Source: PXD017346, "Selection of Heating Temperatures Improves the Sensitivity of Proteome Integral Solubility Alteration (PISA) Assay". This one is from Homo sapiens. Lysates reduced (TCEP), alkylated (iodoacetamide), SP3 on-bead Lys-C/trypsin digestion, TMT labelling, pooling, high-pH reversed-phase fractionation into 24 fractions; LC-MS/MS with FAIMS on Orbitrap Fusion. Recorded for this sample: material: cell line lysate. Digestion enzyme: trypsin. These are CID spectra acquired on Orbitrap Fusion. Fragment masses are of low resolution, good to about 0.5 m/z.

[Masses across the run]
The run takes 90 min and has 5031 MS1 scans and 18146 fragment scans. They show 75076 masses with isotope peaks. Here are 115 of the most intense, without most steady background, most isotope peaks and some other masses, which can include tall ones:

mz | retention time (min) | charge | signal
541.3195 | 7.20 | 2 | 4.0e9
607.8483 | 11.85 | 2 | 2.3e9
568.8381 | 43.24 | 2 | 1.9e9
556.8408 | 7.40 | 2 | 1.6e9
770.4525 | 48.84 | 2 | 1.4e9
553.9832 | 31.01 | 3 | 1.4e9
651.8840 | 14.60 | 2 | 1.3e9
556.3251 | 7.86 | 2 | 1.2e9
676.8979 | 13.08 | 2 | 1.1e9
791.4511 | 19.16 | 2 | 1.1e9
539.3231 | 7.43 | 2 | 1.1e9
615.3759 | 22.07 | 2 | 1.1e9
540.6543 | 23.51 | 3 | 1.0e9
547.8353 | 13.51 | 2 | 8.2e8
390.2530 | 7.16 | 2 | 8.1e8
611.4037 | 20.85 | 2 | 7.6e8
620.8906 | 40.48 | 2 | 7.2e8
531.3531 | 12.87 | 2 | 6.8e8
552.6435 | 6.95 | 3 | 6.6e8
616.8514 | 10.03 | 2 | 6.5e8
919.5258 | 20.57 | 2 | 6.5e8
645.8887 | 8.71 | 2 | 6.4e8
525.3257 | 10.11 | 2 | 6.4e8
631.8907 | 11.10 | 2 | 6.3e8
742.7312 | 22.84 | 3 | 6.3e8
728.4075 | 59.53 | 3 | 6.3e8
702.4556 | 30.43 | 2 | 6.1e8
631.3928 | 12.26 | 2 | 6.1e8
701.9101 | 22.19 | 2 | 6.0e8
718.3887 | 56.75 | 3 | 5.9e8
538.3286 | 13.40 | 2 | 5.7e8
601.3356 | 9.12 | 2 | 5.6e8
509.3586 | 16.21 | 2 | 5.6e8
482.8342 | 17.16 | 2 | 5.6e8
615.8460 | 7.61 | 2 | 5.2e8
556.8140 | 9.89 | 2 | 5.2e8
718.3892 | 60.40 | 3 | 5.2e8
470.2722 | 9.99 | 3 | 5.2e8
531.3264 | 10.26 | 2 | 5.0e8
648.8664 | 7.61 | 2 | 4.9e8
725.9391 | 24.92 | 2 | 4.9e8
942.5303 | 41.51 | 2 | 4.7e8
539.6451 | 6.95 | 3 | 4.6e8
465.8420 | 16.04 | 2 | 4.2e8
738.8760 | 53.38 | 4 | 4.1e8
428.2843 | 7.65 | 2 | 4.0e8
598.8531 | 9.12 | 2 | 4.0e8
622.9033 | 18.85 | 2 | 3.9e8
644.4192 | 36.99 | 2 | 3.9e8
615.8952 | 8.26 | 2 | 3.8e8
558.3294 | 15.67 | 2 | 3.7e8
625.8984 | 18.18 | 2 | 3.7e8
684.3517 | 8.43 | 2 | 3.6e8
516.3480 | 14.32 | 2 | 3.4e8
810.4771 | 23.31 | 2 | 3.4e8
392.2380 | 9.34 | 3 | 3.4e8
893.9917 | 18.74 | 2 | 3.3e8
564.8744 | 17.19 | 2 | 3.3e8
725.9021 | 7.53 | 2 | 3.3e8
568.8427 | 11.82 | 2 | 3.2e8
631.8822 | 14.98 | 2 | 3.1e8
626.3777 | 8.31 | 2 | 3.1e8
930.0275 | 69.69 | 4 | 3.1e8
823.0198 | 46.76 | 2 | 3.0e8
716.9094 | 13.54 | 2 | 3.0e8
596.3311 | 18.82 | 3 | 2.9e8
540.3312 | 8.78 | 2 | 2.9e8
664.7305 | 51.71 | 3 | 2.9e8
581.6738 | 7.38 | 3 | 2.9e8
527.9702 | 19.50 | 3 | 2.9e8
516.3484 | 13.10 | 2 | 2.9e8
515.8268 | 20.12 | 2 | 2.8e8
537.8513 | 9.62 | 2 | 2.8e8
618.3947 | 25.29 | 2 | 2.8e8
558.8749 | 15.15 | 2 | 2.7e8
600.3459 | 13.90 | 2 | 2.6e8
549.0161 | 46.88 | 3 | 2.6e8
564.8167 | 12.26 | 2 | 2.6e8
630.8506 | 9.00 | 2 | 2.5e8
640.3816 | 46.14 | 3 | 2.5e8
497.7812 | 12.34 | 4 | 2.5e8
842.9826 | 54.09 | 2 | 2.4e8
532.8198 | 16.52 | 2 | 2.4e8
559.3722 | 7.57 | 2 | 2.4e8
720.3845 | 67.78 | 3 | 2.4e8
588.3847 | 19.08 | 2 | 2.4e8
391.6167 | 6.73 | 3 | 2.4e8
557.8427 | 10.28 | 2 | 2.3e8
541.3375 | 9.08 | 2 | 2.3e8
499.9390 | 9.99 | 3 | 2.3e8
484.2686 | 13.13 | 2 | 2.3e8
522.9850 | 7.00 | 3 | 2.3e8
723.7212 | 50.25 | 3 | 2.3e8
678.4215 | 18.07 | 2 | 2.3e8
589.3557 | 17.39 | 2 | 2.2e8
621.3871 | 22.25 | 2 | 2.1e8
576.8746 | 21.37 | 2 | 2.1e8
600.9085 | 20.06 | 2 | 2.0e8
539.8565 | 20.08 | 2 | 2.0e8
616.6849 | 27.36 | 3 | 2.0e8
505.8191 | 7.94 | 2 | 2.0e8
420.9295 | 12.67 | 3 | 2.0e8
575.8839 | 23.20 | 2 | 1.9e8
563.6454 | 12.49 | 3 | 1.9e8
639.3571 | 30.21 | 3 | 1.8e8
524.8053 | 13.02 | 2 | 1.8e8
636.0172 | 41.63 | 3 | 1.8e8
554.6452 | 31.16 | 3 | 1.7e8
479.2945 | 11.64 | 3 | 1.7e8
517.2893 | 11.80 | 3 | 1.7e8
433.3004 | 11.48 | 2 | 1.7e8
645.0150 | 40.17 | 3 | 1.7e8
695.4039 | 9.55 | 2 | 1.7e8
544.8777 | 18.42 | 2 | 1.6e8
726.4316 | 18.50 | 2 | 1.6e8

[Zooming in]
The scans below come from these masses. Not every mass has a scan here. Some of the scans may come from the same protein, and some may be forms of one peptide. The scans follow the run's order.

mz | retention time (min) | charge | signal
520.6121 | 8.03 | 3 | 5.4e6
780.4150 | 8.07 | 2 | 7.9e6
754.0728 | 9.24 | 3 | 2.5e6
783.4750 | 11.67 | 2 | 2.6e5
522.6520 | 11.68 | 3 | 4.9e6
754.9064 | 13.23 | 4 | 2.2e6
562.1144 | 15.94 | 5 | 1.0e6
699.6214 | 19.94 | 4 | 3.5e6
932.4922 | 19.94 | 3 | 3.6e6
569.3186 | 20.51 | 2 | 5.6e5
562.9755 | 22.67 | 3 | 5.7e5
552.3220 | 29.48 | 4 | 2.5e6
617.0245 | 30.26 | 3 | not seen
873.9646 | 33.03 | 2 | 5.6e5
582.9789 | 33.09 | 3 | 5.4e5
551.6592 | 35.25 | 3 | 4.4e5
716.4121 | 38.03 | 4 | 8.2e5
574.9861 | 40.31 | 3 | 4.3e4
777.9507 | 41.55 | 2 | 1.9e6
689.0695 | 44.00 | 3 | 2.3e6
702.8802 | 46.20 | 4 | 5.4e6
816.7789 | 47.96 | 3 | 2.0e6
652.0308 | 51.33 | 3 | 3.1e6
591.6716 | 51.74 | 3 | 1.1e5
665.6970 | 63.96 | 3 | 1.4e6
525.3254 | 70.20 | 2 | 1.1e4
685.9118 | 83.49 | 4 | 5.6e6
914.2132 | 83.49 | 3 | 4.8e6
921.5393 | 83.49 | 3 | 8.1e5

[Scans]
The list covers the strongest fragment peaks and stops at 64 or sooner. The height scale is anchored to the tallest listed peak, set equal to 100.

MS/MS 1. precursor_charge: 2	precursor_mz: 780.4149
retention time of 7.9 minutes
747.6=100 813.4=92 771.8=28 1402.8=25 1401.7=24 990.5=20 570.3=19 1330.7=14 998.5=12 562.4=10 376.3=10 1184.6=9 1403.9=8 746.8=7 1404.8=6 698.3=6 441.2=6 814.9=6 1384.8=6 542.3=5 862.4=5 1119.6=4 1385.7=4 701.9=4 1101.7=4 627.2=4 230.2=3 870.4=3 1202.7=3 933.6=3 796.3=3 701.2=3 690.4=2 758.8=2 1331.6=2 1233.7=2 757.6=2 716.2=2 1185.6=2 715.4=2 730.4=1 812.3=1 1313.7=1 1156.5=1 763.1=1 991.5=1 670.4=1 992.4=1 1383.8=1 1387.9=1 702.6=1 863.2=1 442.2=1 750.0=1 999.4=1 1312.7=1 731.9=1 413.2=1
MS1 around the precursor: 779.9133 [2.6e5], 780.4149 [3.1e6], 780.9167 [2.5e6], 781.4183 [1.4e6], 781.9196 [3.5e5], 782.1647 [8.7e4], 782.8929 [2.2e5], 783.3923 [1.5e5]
Peak identities: 376.3: y1, 562.4: y2, 690.4: y3, 747.6: y4, 862.4: y5, 933.6: y6, 990.5: y7, 1119.6: y8, 441.2: b2, 570.3: b3, 627.2: b4, 698.3: b5, 813.4: b6, 870.4: b7, 998.5: b8, 1184.6: b9, 1101.7: y8-H2O, 796.3: b6-NH3, 542.3: a3, 442.2: b2 13C, 991.5: y7 13C, 999.4: b8 13C, 1185.6: b9 13C
Best hit: (+229.16)-PNEGADGQWK(+229.16) (prob. 0.99)
From: SERPINE1 mRNA-binding protein 1 (SERBP1, Q8NC51)

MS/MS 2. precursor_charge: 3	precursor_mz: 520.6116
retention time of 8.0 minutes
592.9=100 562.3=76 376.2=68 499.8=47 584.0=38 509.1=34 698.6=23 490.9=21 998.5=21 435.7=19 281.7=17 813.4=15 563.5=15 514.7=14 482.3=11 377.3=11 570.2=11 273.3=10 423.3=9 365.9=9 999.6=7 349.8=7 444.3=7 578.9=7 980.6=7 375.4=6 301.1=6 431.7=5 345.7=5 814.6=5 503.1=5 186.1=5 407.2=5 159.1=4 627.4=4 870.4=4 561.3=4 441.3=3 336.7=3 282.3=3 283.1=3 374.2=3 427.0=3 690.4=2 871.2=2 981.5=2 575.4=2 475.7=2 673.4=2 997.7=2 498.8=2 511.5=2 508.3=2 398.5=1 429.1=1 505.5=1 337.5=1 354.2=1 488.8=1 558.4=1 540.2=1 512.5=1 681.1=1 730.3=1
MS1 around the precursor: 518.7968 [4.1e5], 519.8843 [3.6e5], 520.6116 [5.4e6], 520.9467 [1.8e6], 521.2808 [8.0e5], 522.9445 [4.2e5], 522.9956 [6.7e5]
The same neutral mass as scan 1, in a different charge state and at about the same time. Recurring here: scan 1's b3, b4, b6, b7, b8, y1, y2 and y3.
Peak identities: 376.2: y1, 562.3: y2, 281.7: y2 2+, 690.4: y3, 345.7: y3 2+, 374.2: y4 2+, 431.7: y5 2+, 441.3: b2, 570.2: b3, 627.4: b4, 349.8: b5 2+, 813.4: b6, 407.2: b6 2+, 870.4: b7, 435.7: b7 2+, 998.5: b8, 499.8: b8 2+, 592.9: b9 2+, 490.9: b8-H2O 2+, 584.0: b9-H2O 2+, 514.7: precursor-H2O 3+, 159.1: Imm-W, 377.3: y1 13C, 563.5: y2 13C, 814.6: b6 13C, 871.2: b7 13C, 999.6: b8 13C
Best hit: (+229.16)-PNEGADGQWK(+229.16) (prob. 0.99)
From: SERPINE1 mRNA-binding protein 1 (SERBP1, Q8NC51)

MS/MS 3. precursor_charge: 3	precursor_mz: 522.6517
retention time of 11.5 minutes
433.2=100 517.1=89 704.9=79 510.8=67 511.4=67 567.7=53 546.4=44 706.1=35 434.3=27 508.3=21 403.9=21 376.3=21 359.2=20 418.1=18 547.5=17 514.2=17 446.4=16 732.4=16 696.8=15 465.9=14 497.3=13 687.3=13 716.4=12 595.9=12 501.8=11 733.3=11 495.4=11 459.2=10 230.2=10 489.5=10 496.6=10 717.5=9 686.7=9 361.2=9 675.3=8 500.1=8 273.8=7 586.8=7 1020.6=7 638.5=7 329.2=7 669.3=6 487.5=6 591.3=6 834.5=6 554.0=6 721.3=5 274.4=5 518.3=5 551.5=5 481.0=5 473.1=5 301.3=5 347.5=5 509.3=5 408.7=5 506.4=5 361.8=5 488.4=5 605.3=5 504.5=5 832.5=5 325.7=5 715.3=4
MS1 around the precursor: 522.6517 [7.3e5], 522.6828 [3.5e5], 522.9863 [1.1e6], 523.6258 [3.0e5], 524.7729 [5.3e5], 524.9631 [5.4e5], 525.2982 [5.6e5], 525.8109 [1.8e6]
Peak identities: 376.3: y1, 433.2: y2, 546.4: y3, 273.8: y3 2+, 675.3: y4, 732.4: y5, 459.2: y7 2+, 325.7: b3 2+, 721.3: b4, 361.2: b4 2+, 834.5: b5, 418.1: b5 2+, 446.4: b6 2+, 1020.6: b7, 510.8: b7 2+, 567.7: b8 2+, 595.9: b9 2+, 359.2: y1-NH3, 501.8: b7-H2O 2+, 517.1: precursor-H2O 3+, 434.3: y2 13C, 547.5: y3 13C
Best hit: (+229.16)-RYTAIGELGK(+229.16) (prob. 0.99)
From: Pseudouridylate synthase TRUB1 (TRUB1, Q8WWH5)

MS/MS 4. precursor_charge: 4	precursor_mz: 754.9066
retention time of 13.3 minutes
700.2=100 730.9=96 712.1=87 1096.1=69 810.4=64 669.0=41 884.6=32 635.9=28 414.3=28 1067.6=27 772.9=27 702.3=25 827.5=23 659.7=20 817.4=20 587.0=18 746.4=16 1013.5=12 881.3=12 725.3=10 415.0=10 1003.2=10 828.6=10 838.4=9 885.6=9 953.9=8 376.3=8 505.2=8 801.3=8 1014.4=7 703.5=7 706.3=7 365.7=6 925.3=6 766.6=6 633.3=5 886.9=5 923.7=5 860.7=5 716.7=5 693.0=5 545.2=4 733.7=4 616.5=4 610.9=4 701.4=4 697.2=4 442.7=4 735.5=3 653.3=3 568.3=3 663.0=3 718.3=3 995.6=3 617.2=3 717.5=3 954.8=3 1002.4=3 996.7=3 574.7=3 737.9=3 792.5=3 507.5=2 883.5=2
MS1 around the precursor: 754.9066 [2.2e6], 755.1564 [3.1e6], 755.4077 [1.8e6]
Peak identities: 376.3: y1, 505.2: y2, 633.3: y3, 827.5: y5, 414.3: y5 2+, 884.6: y6, 1013.5: y7, 693.0: y11 2+, 810.4: y13 2+, 702.3: b4, 587.0: b6 2+, 700.2: b8 2+, 817.4: b10 2+, 860.7: b11 2+, 669.0: b14 3+, 712.1: b15 3+, 730.9: b16 3+, 838.4: b19 3+, 995.6: y7-H2O, 703.5: b4 13C, 828.6: y5 13C, 885.6: y6 13C, 1014.4: y7 13C
Best hit: (+229.16)-EPMDLK(+229.16)PEPHSQGVEGPPQEK(+229.16) (prob. 0.99)
From: E3 ubiquitin-protein ligase RNF25 (RNF25, Q96BH1)

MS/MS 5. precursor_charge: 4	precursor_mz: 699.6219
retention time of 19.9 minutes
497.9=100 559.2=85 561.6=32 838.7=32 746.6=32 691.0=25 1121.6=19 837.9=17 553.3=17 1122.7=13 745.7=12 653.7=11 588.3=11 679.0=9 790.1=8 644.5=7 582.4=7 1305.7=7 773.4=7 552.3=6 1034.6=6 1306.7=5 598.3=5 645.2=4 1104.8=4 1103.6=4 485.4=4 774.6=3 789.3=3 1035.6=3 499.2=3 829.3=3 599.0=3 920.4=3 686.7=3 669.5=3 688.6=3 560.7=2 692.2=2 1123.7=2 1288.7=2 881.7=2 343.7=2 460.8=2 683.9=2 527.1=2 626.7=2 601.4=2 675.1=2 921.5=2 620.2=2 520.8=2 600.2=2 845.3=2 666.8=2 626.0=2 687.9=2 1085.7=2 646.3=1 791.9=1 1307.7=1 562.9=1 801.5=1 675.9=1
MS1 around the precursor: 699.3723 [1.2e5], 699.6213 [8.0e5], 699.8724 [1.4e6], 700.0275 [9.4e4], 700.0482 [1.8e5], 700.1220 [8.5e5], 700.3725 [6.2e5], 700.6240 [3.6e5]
Peak identities: 485.4: y7 2+, 745.7: y12 2+, 497.9: y12 3+, 837.9: y14 2+, 559.2: y14 3+, 881.7: y15 2+, 588.3: y15 3+, 644.5: b4, 773.4: b5, 920.4: b6, 1034.6: b7, 1121.6: b8, 561.6: b8 2+, 1305.7: b10, 653.7: b10 2+, 669.5: y4-NH3, 1288.7: b10-NH3, 553.3: y14-H2O 3+ or y14-NH3 3+, 921.5: b6 13C, 1035.6: b7 13C, 1122.7: b8 13C, 1306.7: b10 13C
Best hit: (+229.16)-TLEAEFNSPSPPTPEPGEGPRK(+229.16) (prob. 0.90)
From: Shootin-1 (SHTN1, A0MZ66)

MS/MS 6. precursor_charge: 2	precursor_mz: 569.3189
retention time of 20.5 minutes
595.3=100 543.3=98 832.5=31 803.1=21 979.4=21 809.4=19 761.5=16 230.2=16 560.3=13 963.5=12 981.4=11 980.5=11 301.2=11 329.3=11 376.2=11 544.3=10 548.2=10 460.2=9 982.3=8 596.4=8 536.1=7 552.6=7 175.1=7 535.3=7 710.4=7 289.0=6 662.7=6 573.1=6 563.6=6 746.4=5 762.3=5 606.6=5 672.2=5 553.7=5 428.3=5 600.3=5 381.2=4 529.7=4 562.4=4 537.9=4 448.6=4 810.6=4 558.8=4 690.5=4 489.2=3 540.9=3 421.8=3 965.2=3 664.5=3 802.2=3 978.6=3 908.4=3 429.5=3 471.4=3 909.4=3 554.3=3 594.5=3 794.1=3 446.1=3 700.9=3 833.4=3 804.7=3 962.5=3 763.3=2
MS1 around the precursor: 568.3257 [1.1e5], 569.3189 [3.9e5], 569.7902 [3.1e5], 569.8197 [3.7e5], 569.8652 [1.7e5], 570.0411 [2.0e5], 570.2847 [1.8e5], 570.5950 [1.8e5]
Peak identities: 175.1: y1, 595.3: y5, 710.4: y6, 809.4: y7, 329.3: b1, 428.3: b2, 543.3: b3, 690.5: b4, 761.5: b5, 832.5: b6, 963.5: b7, 301.2: a1, 560.3: precursor-H2O 2+, 544.3: b3 13C, 596.4: y5 13C, 762.3: b5 13C, 833.4: b6 13C
Best hit: (+229.16)-VVDFAAMR (prob. 0.99)
From: Cytoplasmic aconitate hydratase (ACO1, P21399)

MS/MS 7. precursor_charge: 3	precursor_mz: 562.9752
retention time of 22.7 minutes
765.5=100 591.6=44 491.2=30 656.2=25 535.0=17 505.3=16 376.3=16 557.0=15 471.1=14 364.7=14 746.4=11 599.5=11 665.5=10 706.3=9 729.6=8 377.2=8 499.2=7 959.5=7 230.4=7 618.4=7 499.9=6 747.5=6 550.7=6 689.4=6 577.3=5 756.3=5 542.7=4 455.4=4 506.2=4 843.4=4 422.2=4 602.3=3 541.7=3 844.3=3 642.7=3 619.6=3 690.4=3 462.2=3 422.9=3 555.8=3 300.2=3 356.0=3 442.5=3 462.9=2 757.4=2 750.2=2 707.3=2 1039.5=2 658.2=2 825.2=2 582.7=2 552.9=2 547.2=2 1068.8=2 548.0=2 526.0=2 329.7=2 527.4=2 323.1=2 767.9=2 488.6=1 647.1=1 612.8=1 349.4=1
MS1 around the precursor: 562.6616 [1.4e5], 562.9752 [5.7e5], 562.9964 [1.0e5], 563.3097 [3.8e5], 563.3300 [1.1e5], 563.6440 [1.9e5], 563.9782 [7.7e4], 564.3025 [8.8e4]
Peak identities: 376.3: y1, 577.3: y3, 706.3: y4, 843.4: y5, 422.2: y5 2+, 550.7: y8 2+, 599.5: y9 2+, 491.2: b7 2+, 555.8: b8 2+, 689.4: y4-NH3, 656.2: b10 2+ or y10 2+, 557.0: precursor-H2O 3+, 690.4: y4-NH3 13C, 707.3: y4 13C
Best hit: (+229.16)-FLPAVSDENSK(+229.16), carrying a sodium ion in place of a proton (+21.982 Da) at an undetermined site (prob. 0.90)
From: 28S rRNA (cytosine(4447)-C(5))-methyltransferase (NOP2, P46087)

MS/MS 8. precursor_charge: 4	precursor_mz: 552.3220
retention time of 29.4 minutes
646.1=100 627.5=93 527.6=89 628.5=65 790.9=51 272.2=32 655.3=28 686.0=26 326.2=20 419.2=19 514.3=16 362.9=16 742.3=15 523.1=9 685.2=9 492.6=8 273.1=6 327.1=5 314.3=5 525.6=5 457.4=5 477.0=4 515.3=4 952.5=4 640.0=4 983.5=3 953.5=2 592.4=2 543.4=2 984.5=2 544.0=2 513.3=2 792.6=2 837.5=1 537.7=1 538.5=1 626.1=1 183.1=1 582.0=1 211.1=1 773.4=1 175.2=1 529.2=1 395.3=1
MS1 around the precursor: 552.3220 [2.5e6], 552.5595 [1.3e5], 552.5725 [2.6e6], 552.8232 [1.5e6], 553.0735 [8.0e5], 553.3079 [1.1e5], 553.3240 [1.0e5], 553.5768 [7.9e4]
Peak identities: 272.2: y2, 543.4: y4, 523.1: y9 2+, 685.2: y12 2+, 457.4: y12 3+, 742.3: y13 2+, 790.9: y14 2+, 527.6: y14 3+, 514.3: b3, 627.5: b4, 314.3: b4 2+, 362.9: b5 2+, 952.5: b7, 477.0: b7 2+, 646.1: b16 3+, 419.2: y11 3+ or b6 2+, 515.3: b3 13C
Best hit: (+229.16)-AVNIPLDPLPGHPLRDPR (prob. 0.99)
From: Zinc finger CCCH domain-containing protein 4 (ZC3H4, Q9UPT8)

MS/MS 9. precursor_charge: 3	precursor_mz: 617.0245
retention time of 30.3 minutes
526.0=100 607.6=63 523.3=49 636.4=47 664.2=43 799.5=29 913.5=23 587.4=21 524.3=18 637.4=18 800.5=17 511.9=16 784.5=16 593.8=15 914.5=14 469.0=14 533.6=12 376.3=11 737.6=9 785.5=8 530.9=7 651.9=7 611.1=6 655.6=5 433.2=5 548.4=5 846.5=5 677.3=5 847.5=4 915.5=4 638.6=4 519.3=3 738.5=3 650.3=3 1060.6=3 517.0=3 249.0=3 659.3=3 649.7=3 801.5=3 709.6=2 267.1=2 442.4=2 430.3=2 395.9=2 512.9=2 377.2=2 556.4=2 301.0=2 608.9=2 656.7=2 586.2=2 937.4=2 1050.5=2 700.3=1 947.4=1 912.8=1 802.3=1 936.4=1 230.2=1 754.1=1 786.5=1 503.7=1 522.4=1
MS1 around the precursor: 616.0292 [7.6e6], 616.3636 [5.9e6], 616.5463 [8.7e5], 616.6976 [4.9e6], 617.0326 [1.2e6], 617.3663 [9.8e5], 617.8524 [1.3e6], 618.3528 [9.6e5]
Peak identities: 376.3: y1, 523.3: y2, 636.4: y3, 799.5: y4, 469.0: y5 2+, 533.6: y6 2+, 442.4: b2, 556.4: b3, 784.5: b5, 913.5: b6, 1050.5: b7, 526.0: b7 2+, 607.6: b8 2+, 664.2: b9 2+, 737.6: b10 2+, 377.2: y1 13C, 524.3: y2 13C, 785.5: b5 13C, 800.5: y4 13C, 914.5: b6 13C
Best hit: (+229.16)-IVNVEEHYIFK(+229.16) (prob. 0.99)
From: Tectonic-2 (TCTN2, Q96GX1)

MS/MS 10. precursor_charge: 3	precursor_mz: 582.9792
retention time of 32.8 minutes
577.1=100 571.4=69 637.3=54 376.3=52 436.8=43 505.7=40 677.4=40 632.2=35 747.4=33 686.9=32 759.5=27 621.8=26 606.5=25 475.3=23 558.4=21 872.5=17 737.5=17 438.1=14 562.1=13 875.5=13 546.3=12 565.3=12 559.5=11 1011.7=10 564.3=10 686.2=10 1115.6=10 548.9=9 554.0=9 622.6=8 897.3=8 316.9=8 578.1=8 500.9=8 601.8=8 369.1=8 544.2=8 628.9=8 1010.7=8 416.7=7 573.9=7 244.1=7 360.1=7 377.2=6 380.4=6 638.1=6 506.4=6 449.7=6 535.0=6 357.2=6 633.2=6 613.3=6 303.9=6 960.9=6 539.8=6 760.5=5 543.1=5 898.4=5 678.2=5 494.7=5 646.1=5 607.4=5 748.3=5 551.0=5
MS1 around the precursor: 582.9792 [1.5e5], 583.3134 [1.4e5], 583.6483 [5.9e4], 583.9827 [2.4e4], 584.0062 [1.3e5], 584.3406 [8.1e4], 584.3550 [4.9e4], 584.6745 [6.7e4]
Peak identities: 632.2: y6, 316.9: y6 2+, 747.4: y7, 875.5: y8, 438.1: y8 2+, 494.7: y9 2+, 759.5: b4, 872.5: b5, 436.8: b5 2+, 500.9: b6 2+, 1115.6: b7, 558.4: b7 2+, 577.1: precursor-H2O 3+, 633.2: y6 13C, 748.3: y7 13C, 760.5: b4 13C
Best hit: (+229.16)-WTELLQDPSTATR (prob. 0.98)
From: Syntaxin-6 (STX6, O43752)

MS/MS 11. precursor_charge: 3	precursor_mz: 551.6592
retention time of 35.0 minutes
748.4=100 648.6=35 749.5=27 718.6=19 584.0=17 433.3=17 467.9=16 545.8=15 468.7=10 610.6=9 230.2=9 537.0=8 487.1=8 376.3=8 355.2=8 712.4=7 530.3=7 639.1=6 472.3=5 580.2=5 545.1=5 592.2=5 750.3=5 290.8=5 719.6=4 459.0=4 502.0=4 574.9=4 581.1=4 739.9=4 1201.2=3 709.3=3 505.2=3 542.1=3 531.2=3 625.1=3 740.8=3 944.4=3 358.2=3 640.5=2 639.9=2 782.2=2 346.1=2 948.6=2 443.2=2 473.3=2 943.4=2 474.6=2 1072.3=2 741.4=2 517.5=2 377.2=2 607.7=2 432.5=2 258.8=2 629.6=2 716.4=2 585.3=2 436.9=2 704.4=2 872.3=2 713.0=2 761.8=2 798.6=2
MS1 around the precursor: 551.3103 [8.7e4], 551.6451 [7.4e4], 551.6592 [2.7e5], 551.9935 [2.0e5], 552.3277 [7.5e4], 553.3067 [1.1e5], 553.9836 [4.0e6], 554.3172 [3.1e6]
Peak identities: 376.3: y1, 505.2: y2, 592.2: y3, 537.0: y8 2+, 648.6: y10 2+, 358.2: b1, 580.2: b3, 948.6: b7, 574.9: b9 2+, 545.8: precursor-H2O 3+, 377.2: y1 13C
Best hit: (+229.16)-QEALLAAISEK(+229.16) with a sodium ion in place of a proton (+21.982 Da) (unlocalised) (prob. 0.70) / anything else (prob. 0.30)
From: ELKS/Rab6-interacting/CAST family member 1 (ERC1, Q8IUD2) (or a close relative), if the peptide is right

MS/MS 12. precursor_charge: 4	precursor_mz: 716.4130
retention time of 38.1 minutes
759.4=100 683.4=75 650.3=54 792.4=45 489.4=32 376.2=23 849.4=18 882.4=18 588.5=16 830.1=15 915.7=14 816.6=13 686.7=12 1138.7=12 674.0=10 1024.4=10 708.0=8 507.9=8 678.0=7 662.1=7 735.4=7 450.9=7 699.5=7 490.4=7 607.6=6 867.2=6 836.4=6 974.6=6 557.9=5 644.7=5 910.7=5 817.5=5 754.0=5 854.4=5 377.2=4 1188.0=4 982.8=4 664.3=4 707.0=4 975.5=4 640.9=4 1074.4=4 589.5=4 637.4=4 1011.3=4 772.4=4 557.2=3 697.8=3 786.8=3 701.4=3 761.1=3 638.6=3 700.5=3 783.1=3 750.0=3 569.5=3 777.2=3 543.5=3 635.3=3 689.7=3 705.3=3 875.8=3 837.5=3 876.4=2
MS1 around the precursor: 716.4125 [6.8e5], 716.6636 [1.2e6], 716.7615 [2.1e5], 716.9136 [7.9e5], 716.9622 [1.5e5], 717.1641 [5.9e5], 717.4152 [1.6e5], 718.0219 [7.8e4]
Peak identities: 376.2: y1, 489.4: y2, 588.5: y3, 816.6: y5, 915.7: y6, 635.3: b3, 772.4: b4, 910.7: b13 2+, 974.6: b14 2+, 650.3: b14 3+, 1024.4: b15 2+, 683.4: b15 3+, 759.4: b17 3+, 792.4: b18 3+, 699.5: y4-H2O, 882.4: b5-H2O, 377.2: y1 13C, 490.4: y2 13C, 589.5: y3 13C, 817.5: y5 13C
Best hit: (+229.16)-EIYHQNVQNLTHLQVVEVLK(+229.16) (prob. 0.99)
From: Membrane-associated guanylate kinase, WW and PDZ domain-containing protein 3 (MAGI3, Q5TCQ9)

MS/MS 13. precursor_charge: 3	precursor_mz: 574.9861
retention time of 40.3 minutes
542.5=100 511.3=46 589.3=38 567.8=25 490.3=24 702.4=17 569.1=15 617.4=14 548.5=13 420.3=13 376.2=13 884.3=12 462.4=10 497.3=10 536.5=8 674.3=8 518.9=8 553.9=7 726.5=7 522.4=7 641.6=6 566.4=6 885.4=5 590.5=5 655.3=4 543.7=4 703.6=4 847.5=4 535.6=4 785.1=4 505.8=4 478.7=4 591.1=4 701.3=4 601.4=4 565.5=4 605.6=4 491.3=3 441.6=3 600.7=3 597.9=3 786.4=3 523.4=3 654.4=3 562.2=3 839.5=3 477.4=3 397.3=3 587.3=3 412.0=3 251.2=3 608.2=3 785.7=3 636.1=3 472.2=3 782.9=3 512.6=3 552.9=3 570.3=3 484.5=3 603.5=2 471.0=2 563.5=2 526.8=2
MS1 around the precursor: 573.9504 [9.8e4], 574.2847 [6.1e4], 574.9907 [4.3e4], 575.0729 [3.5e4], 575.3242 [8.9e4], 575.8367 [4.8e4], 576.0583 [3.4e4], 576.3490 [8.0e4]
Peak identities: 376.2: y1, 490.3: y3, 587.3: y4, 702.4: y5, 511.3: b8 2+, 617.4: b10 2+, 491.3: y3 13C
Best hit: (+229.16)-LPNGEPSPDPGGK(+229.16) (prob. 0.90)
From: TSC22 domain family protein 4 (TSC22D4, Q9Y3Q8)

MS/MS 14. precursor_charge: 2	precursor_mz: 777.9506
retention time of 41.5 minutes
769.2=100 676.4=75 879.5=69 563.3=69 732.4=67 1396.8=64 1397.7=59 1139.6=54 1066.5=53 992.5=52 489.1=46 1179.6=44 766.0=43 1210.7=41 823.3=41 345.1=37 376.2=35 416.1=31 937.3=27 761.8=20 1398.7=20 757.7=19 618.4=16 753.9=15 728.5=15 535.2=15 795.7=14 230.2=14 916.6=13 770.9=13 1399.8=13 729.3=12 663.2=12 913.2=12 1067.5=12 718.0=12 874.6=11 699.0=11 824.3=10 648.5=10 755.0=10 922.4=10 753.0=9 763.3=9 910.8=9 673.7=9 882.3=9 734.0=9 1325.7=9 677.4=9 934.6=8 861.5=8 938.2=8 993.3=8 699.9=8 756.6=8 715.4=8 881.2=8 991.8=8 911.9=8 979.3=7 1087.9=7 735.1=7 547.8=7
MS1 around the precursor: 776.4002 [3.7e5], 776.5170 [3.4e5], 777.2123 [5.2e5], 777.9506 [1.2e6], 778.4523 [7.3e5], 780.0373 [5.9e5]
Peak identities: 376.2: y1, 489.1: y2, 618.4: y3, 732.4: y4, 879.5: y5, 992.5: y6, 1139.6: y7, 1210.7: y8, 345.1: b1, 416.1: b2, 563.3: b3, 676.4: b4, 823.3: b5, 937.3: b6, 1066.5: b7, 1179.6: b8, 715.4: y4-NH3, 861.5: y5-H2O, 535.2: a3, 769.2: precursor-H2O 2+, 677.4: b4 13C, 824.3: b5 13C, 938.2: b6 13C, 1067.5: b7 13C
Best hit: (+229.16)-DAFLFNELK(+229.16) (prob. 0.99)
From: RuvB-like 2 (RUVBL2, Q9Y230)

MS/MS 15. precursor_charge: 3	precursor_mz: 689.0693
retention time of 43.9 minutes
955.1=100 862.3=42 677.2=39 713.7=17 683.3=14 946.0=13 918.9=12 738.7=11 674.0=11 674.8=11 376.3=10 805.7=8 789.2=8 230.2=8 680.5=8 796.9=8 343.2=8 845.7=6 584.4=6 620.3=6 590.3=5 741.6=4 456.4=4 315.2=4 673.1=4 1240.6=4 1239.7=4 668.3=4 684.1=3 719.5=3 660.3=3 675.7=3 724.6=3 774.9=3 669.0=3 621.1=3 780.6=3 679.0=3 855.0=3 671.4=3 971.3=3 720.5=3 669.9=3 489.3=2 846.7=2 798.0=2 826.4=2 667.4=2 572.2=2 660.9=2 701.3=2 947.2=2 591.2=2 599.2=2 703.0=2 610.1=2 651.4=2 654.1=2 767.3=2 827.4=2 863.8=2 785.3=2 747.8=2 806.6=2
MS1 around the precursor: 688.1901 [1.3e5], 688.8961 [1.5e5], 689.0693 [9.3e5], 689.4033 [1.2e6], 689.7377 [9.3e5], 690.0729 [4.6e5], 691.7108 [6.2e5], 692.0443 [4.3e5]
Peak identities: -
Best hit: unassigned

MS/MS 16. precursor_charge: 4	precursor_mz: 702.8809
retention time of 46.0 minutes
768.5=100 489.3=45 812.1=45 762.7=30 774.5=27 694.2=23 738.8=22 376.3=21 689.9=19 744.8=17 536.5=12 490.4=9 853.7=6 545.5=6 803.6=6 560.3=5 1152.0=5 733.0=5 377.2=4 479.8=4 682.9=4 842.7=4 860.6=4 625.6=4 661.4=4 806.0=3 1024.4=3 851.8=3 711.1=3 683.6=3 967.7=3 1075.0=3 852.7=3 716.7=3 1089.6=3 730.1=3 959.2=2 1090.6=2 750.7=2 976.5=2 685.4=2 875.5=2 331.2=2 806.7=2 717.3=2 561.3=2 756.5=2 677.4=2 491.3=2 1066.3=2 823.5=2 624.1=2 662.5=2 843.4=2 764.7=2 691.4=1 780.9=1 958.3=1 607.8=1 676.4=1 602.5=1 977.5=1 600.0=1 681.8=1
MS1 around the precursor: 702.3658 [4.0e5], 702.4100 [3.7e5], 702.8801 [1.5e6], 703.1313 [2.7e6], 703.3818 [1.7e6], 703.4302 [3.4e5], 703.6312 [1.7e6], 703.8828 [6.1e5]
Peak identities: 376.3: y1, 489.3: y2, 560.3: y3, 661.4: y4, 762.7: y5, 860.6: y13 2+, 976.5: b6, 1089.6: b7, 803.6: b11 2+, 561.3: y3 13C, 662.5: y4 13C, 977.5: b6 13C, 1090.6: b7 13C
Best hit: (+229.16)-FLEQQTLC(+57.02)NNQVNDLTTALK(+229.16) (prob. 0.99)
From: Small kinetochore-associated protein (KNSTRN, Q9Y448)

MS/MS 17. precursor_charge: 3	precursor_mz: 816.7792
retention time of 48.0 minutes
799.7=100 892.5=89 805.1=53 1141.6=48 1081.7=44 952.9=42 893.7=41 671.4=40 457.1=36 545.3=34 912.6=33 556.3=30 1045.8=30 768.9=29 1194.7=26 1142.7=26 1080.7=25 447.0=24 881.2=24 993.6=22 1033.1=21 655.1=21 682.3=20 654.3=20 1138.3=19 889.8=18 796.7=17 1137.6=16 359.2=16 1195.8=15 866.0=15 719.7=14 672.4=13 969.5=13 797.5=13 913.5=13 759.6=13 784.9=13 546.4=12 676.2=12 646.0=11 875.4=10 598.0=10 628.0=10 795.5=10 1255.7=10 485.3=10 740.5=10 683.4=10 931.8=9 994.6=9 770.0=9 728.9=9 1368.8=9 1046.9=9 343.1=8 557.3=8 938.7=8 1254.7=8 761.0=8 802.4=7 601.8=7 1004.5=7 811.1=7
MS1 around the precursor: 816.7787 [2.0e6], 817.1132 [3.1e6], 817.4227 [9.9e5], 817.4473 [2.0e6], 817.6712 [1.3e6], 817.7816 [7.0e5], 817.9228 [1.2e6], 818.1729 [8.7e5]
Peak identities: 359.2: y3, 545.3: y4, 682.3: y5, 795.5: y6, 892.5: y7, 447.0: y7 2+, 993.6: y8, 1080.7: y9, 1194.7: y10, 598.0: y10 2+, 654.3: y11 2+, 740.5: y13 2+, 768.9: y14 2+, 889.8: y16 2+, 1081.7: y20 2+, 556.3: b4, 671.4: b5, 799.7: b6, 912.6: b7, 969.5: b8, 1141.6: b10, 1254.7: b11, 628.0: b11 2+, 1368.8: b12, 952.9: b17 2+, 1045.8: b18 2+, 1137.6: b20 2+, 811.1: precursor-H2O 3+, 546.4: y4 13C, 557.3: b4 13C, 672.4: b5 13C, 683.4: y5 13C, 913.5: b7 13C, 994.6: y8 13C, 1142.7: b10 13C, 1195.8: y10 13C
Best hit: (+229.16)-GAVVDQLGGDLNSTPLHWAIR (prob. 0.99)
From: Palmitoyltransferase ZDHHC13 (ZDHHC13, Q8IUH4)

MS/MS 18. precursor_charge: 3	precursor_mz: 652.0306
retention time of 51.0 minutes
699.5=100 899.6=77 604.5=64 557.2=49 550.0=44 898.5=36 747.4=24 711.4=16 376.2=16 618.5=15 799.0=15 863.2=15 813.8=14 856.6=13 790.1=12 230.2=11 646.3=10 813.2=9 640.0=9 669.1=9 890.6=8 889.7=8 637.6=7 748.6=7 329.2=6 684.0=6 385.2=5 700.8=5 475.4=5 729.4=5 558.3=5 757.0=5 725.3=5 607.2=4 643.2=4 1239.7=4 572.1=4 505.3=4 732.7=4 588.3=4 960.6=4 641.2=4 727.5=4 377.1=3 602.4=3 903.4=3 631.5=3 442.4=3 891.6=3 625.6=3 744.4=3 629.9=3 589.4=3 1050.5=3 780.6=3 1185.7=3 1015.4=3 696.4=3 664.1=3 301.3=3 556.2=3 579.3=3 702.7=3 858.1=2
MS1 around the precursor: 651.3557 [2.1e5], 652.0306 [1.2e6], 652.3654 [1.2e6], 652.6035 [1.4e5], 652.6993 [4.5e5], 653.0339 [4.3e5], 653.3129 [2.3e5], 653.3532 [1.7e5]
Peak identities: -
Best hit: not identified

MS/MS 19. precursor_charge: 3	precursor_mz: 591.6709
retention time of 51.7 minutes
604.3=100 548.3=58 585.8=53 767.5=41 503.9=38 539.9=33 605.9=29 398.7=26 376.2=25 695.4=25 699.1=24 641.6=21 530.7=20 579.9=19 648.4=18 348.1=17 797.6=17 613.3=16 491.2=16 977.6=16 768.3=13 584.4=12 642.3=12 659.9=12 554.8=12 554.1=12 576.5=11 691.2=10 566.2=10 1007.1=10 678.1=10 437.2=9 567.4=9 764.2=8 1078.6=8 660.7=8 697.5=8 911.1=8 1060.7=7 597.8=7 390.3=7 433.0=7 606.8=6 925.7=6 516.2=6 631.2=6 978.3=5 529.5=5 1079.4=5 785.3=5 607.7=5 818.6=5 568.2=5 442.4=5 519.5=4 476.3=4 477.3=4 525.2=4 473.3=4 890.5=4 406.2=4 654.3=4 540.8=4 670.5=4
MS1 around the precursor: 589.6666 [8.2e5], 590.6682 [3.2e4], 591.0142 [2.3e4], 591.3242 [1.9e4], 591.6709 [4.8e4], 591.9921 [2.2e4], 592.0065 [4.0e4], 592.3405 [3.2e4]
Peak identities: 376.2: y1, 548.3: y3, 695.4: y4, 398.7: y5 2+, 503.9: y7 2+, 654.3: b3, 767.5: b4, 433.0: b5 2+, 977.6: b6, 1078.6: b7, 539.9: b7 2+, 613.3: b8 2+, 530.7: b7-H2O 2+, 604.3: b8-H2O 2+, 491.2: y2 or b2, 642.3: y9 2+ or b9 2+, 585.8: precursor-H2O 3+, 768.3: b4 13C, 1079.4: b7 13C
Best hit: (+229.16)-FNYLPITFGDK(+229.16) (prob. 0.99)
From: Stalled ribosome sensor GCN1 (GCN1, Q92616)

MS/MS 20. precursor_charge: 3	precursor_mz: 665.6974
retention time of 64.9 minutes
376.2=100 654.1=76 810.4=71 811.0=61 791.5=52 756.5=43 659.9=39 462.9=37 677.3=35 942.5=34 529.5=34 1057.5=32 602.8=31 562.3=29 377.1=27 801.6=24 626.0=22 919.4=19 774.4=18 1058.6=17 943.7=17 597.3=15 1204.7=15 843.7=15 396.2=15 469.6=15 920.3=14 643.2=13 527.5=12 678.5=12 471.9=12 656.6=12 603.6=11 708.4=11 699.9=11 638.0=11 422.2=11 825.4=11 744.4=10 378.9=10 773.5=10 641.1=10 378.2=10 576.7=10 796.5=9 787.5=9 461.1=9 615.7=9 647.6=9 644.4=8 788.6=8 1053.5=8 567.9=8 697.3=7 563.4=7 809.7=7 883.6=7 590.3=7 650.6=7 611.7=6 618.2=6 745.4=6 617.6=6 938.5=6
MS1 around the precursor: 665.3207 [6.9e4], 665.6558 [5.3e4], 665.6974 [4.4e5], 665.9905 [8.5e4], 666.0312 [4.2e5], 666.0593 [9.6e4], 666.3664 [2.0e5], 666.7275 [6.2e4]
Peak identities: 376.2: y1, 562.3: y2, 677.3: y3, 791.5: y4, 396.2: y4 2+, 938.5: y5, 1053.5: y6, 527.5: y6 2+, 576.7: y7 2+, 756.5: b4, 942.5: b6, 471.9: b6 2+, 1057.5: b7, 529.5: b7 2+, 1204.7: b8, 602.8: b8 2+, 810.4: b11 2+, 774.4: y4-NH3, 567.9: y7-H2O 2+, 825.4: b5-H2O, 462.9: b6-H2O 2+, 708.4: b10-H2O 2+, 377.1: y1 13C, 563.4: y2 13C, 678.5: y3 13C, 943.7: b6 13C, 1058.6: b7 13C
Best hit: (+229.16)-LNWLSVDFNN(+0.98)WK(+229.16) (prob. 0.95)
From: Prostaglandin E synthase 3 (PTGES3, Q15185)

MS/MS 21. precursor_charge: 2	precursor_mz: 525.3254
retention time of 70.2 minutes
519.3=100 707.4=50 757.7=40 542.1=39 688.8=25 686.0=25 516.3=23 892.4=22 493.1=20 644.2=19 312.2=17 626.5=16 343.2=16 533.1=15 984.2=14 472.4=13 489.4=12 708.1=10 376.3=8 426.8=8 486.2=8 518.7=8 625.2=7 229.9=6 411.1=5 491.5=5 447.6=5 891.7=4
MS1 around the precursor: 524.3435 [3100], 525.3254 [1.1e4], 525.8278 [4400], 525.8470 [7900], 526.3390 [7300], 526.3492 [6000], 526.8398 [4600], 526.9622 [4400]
Peak identities: -
Best hit: no reliable match

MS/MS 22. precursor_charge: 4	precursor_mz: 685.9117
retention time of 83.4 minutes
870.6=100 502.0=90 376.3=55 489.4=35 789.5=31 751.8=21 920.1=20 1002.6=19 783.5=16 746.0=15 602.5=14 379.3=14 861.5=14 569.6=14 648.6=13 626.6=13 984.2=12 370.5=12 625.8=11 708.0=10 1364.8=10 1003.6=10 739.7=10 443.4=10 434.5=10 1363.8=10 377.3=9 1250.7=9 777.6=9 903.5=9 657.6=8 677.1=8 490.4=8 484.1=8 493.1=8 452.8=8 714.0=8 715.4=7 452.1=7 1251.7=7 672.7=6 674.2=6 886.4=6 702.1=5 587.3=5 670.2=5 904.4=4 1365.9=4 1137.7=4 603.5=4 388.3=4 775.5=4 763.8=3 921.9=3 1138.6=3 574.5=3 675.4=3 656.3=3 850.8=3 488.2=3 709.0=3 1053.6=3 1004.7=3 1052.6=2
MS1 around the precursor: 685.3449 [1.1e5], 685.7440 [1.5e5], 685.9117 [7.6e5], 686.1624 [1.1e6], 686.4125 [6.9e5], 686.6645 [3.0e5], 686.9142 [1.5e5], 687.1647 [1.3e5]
Peak identities: 376.3: y1, 489.4: y2, 602.5: y3, 715.4: y4, 920.1: y16 2+, 587.3: b4, 674.2: b5, 775.5: b6, 903.5: b7, 1002.6: b8, 502.0: b8 2+, 657.6: b11 2+, 708.0: b12 2+, 656.3: b5-H2O, 648.6: b11-H2O 2+, 377.3: y1 13C, 490.4: y2 13C, 603.5: y3 13C, 675.4: b5 13C, 904.4: b7 13C, 1003.6: b8 13C
Best hit: (+229.16)-AASQSTQVPTITEGVAAALLLLK(+229.16) (prob. 0.90)
From: Stalled ribosome sensor GCN1 (GCN1, Q92616)

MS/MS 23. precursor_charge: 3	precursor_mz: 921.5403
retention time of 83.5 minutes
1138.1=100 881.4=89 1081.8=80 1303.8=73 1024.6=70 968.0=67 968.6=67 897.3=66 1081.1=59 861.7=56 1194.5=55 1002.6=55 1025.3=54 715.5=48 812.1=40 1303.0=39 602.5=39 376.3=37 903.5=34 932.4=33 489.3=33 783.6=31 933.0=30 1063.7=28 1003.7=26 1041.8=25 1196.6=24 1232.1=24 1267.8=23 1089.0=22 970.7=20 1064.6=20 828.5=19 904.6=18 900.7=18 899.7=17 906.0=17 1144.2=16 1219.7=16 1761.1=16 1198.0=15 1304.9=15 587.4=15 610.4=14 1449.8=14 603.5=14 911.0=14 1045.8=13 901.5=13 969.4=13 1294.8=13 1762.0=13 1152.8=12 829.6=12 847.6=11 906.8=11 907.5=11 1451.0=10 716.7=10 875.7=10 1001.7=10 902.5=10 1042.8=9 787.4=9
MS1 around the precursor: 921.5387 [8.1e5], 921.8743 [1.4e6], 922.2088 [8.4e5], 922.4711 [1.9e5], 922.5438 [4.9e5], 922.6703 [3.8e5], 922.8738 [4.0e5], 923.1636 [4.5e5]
Compared with scan 22, this peptide measures about 21.98 Da heavier. Shared peaks include that scan's b4, b7, b8, y1, y2, y3 and y4.
Peak identities: 376.3: y1, 489.3: y2, 602.5: y3, 715.5: y4, 828.5: y5, 899.7: y6, 970.7: y7, 1041.8: y8, 1198.0: y10, 1449.8: y12, 1761.1: y15, 881.4: y15 2+, 1089.0: y19 2+, 1152.8: y20 2+, 1196.6: y21 2+, 1232.1: y22 2+, 587.4: b4, 903.5: b7, 1002.6: b8, 783.6: b13 2+, 812.1: b14 2+, 861.7: b15 2+, 897.3: b16 2+, 932.4: b17 2+, 968.0: b18 2+, 1024.6: b19 2+, 1081.1: b20 2+, 1138.1: b21 2+, 1194.5: b22 2+, 603.5: y3 13C, 716.7: y4 13C, 829.6: y5 13C, 904.6: b7 13C, 1003.7: b8 13C, 1042.8: y8 13C, 1451.0: y12 13C, 1762.0: y15 13C
Best hit: (+229.16)-AASQSTQVPTITEGVAAALLLLK(+229.16) plus a sodium ion in place of a proton (+21.982 Da), site not determined (prob. 0.90)
From: Stalled ribosome sensor GCN1 (GCN1, Q92616)

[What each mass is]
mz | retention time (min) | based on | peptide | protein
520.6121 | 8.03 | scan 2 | (+229.16)-PNEGADGQWK(+229.16) | SERBP1
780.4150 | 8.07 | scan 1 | (+229.16)-PNEGADGQWK(+229.16) | SERBP1
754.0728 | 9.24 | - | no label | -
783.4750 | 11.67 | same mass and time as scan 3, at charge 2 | (+229.16)-RYTAIGELGK(+229.16) | TRUB1
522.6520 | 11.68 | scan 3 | (+229.16)-RYTAIGELGK(+229.16) | TRUB1
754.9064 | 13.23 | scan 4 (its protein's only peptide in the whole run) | (+229.16)-EPMDLK(+229.16)PEPHSQGVEGPPQEK(+229.16) | RNF25 (rests on one peptide)
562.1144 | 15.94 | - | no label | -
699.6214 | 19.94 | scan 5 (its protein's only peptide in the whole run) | (+229.16)-TLEAEFNSPSPPTPEPGEGPRK(+229.16) | SHTN1 (rests on one peptide)
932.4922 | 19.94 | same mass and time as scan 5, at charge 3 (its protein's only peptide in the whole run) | (+229.16)-TLEAEFNSPSPPTPEPGEGPRK(+229.16) | SHTN1 (rests on one peptide)
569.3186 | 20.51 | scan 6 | (+229.16)-VVDFAAMR | ACO1
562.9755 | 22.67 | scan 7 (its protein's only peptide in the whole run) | (+229.16)-FLPAVSDENSK(+229.16) with a sodium ion in place of a proton (+21.982 Da) (unlocalised) | NOP2 (rests on one peptide)
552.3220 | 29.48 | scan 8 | (+229.16)-AVNIPLDPLPGHPLRDPR | ZC3H4
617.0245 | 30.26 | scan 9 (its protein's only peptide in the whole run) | (+229.16)-IVNVEEHYIFK(+229.16) | TCTN2 (rests on one peptide)
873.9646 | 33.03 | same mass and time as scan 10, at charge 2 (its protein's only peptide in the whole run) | (+229.16)-WTELLQDPSTATR | STX6 (rests on one peptide)
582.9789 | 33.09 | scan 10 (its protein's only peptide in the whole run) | (+229.16)-WTELLQDPSTATR | STX6 (rests on one peptide)
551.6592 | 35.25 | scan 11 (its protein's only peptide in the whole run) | (+229.16)-QEALLAAISEK(+229.16) with a sodium ion in place of a proton (+21.982 Da); the site is not settled (uncertain) | ERC1 (or a close relative), if the peptide is right (rests on one peptide)
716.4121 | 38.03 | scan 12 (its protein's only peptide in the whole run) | (+229.16)-EIYHQNVQNLTHLQVVEVLK(+229.16) | MAGI3 (rests on one peptide)
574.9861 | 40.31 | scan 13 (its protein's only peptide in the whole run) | (+229.16)-LPNGEPSPDPGGK(+229.16) | TSC22D4 (rests on one peptide)
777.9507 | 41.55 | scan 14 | (+229.16)-DAFLFNELK(+229.16) | RUVBL2
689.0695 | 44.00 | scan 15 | no label | -
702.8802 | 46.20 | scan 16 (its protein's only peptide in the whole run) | (+229.16)-FLEQQTLC(+57.02)NNQVNDLTTALK(+229.16) | KNSTRN (rests on one peptide)
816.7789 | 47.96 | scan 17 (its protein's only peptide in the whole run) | (+229.16)-GAVVDQLGGDLNSTPLHWAIR | ZDHHC13 (rests on one peptide)
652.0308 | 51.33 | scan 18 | no label | -
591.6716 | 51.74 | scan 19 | (+229.16)-FNYLPITFGDK(+229.16) | GCN1
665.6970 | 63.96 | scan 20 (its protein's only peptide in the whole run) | (+229.16)-LNWLSVDFNN(+0.98)WK(+229.16) | PTGES3 (rests on one peptide)
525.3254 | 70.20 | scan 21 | no label | -
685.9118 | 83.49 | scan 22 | (+229.16)-AASQSTQVPTITEGVAAALLLLK(+229.16) | GCN1
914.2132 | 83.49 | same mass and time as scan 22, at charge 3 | (+229.16)-AASQSTQVPTITEGVAAALLLLK(+229.16) | GCN1
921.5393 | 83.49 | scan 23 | (+229.16)-AASQSTQVPTITEGVAAALLLLK(+229.16), carrying a sodium ion in place of a proton (+21.982 Da) at an undetermined site | GCN1

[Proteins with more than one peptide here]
- Scans 19, 22 and 23: 2 peptides of Stalled ribosome sensor GCN1 (GCN1, Q92616). These scans cover residues 476-498 and 1760-1770 of its 2671 residues.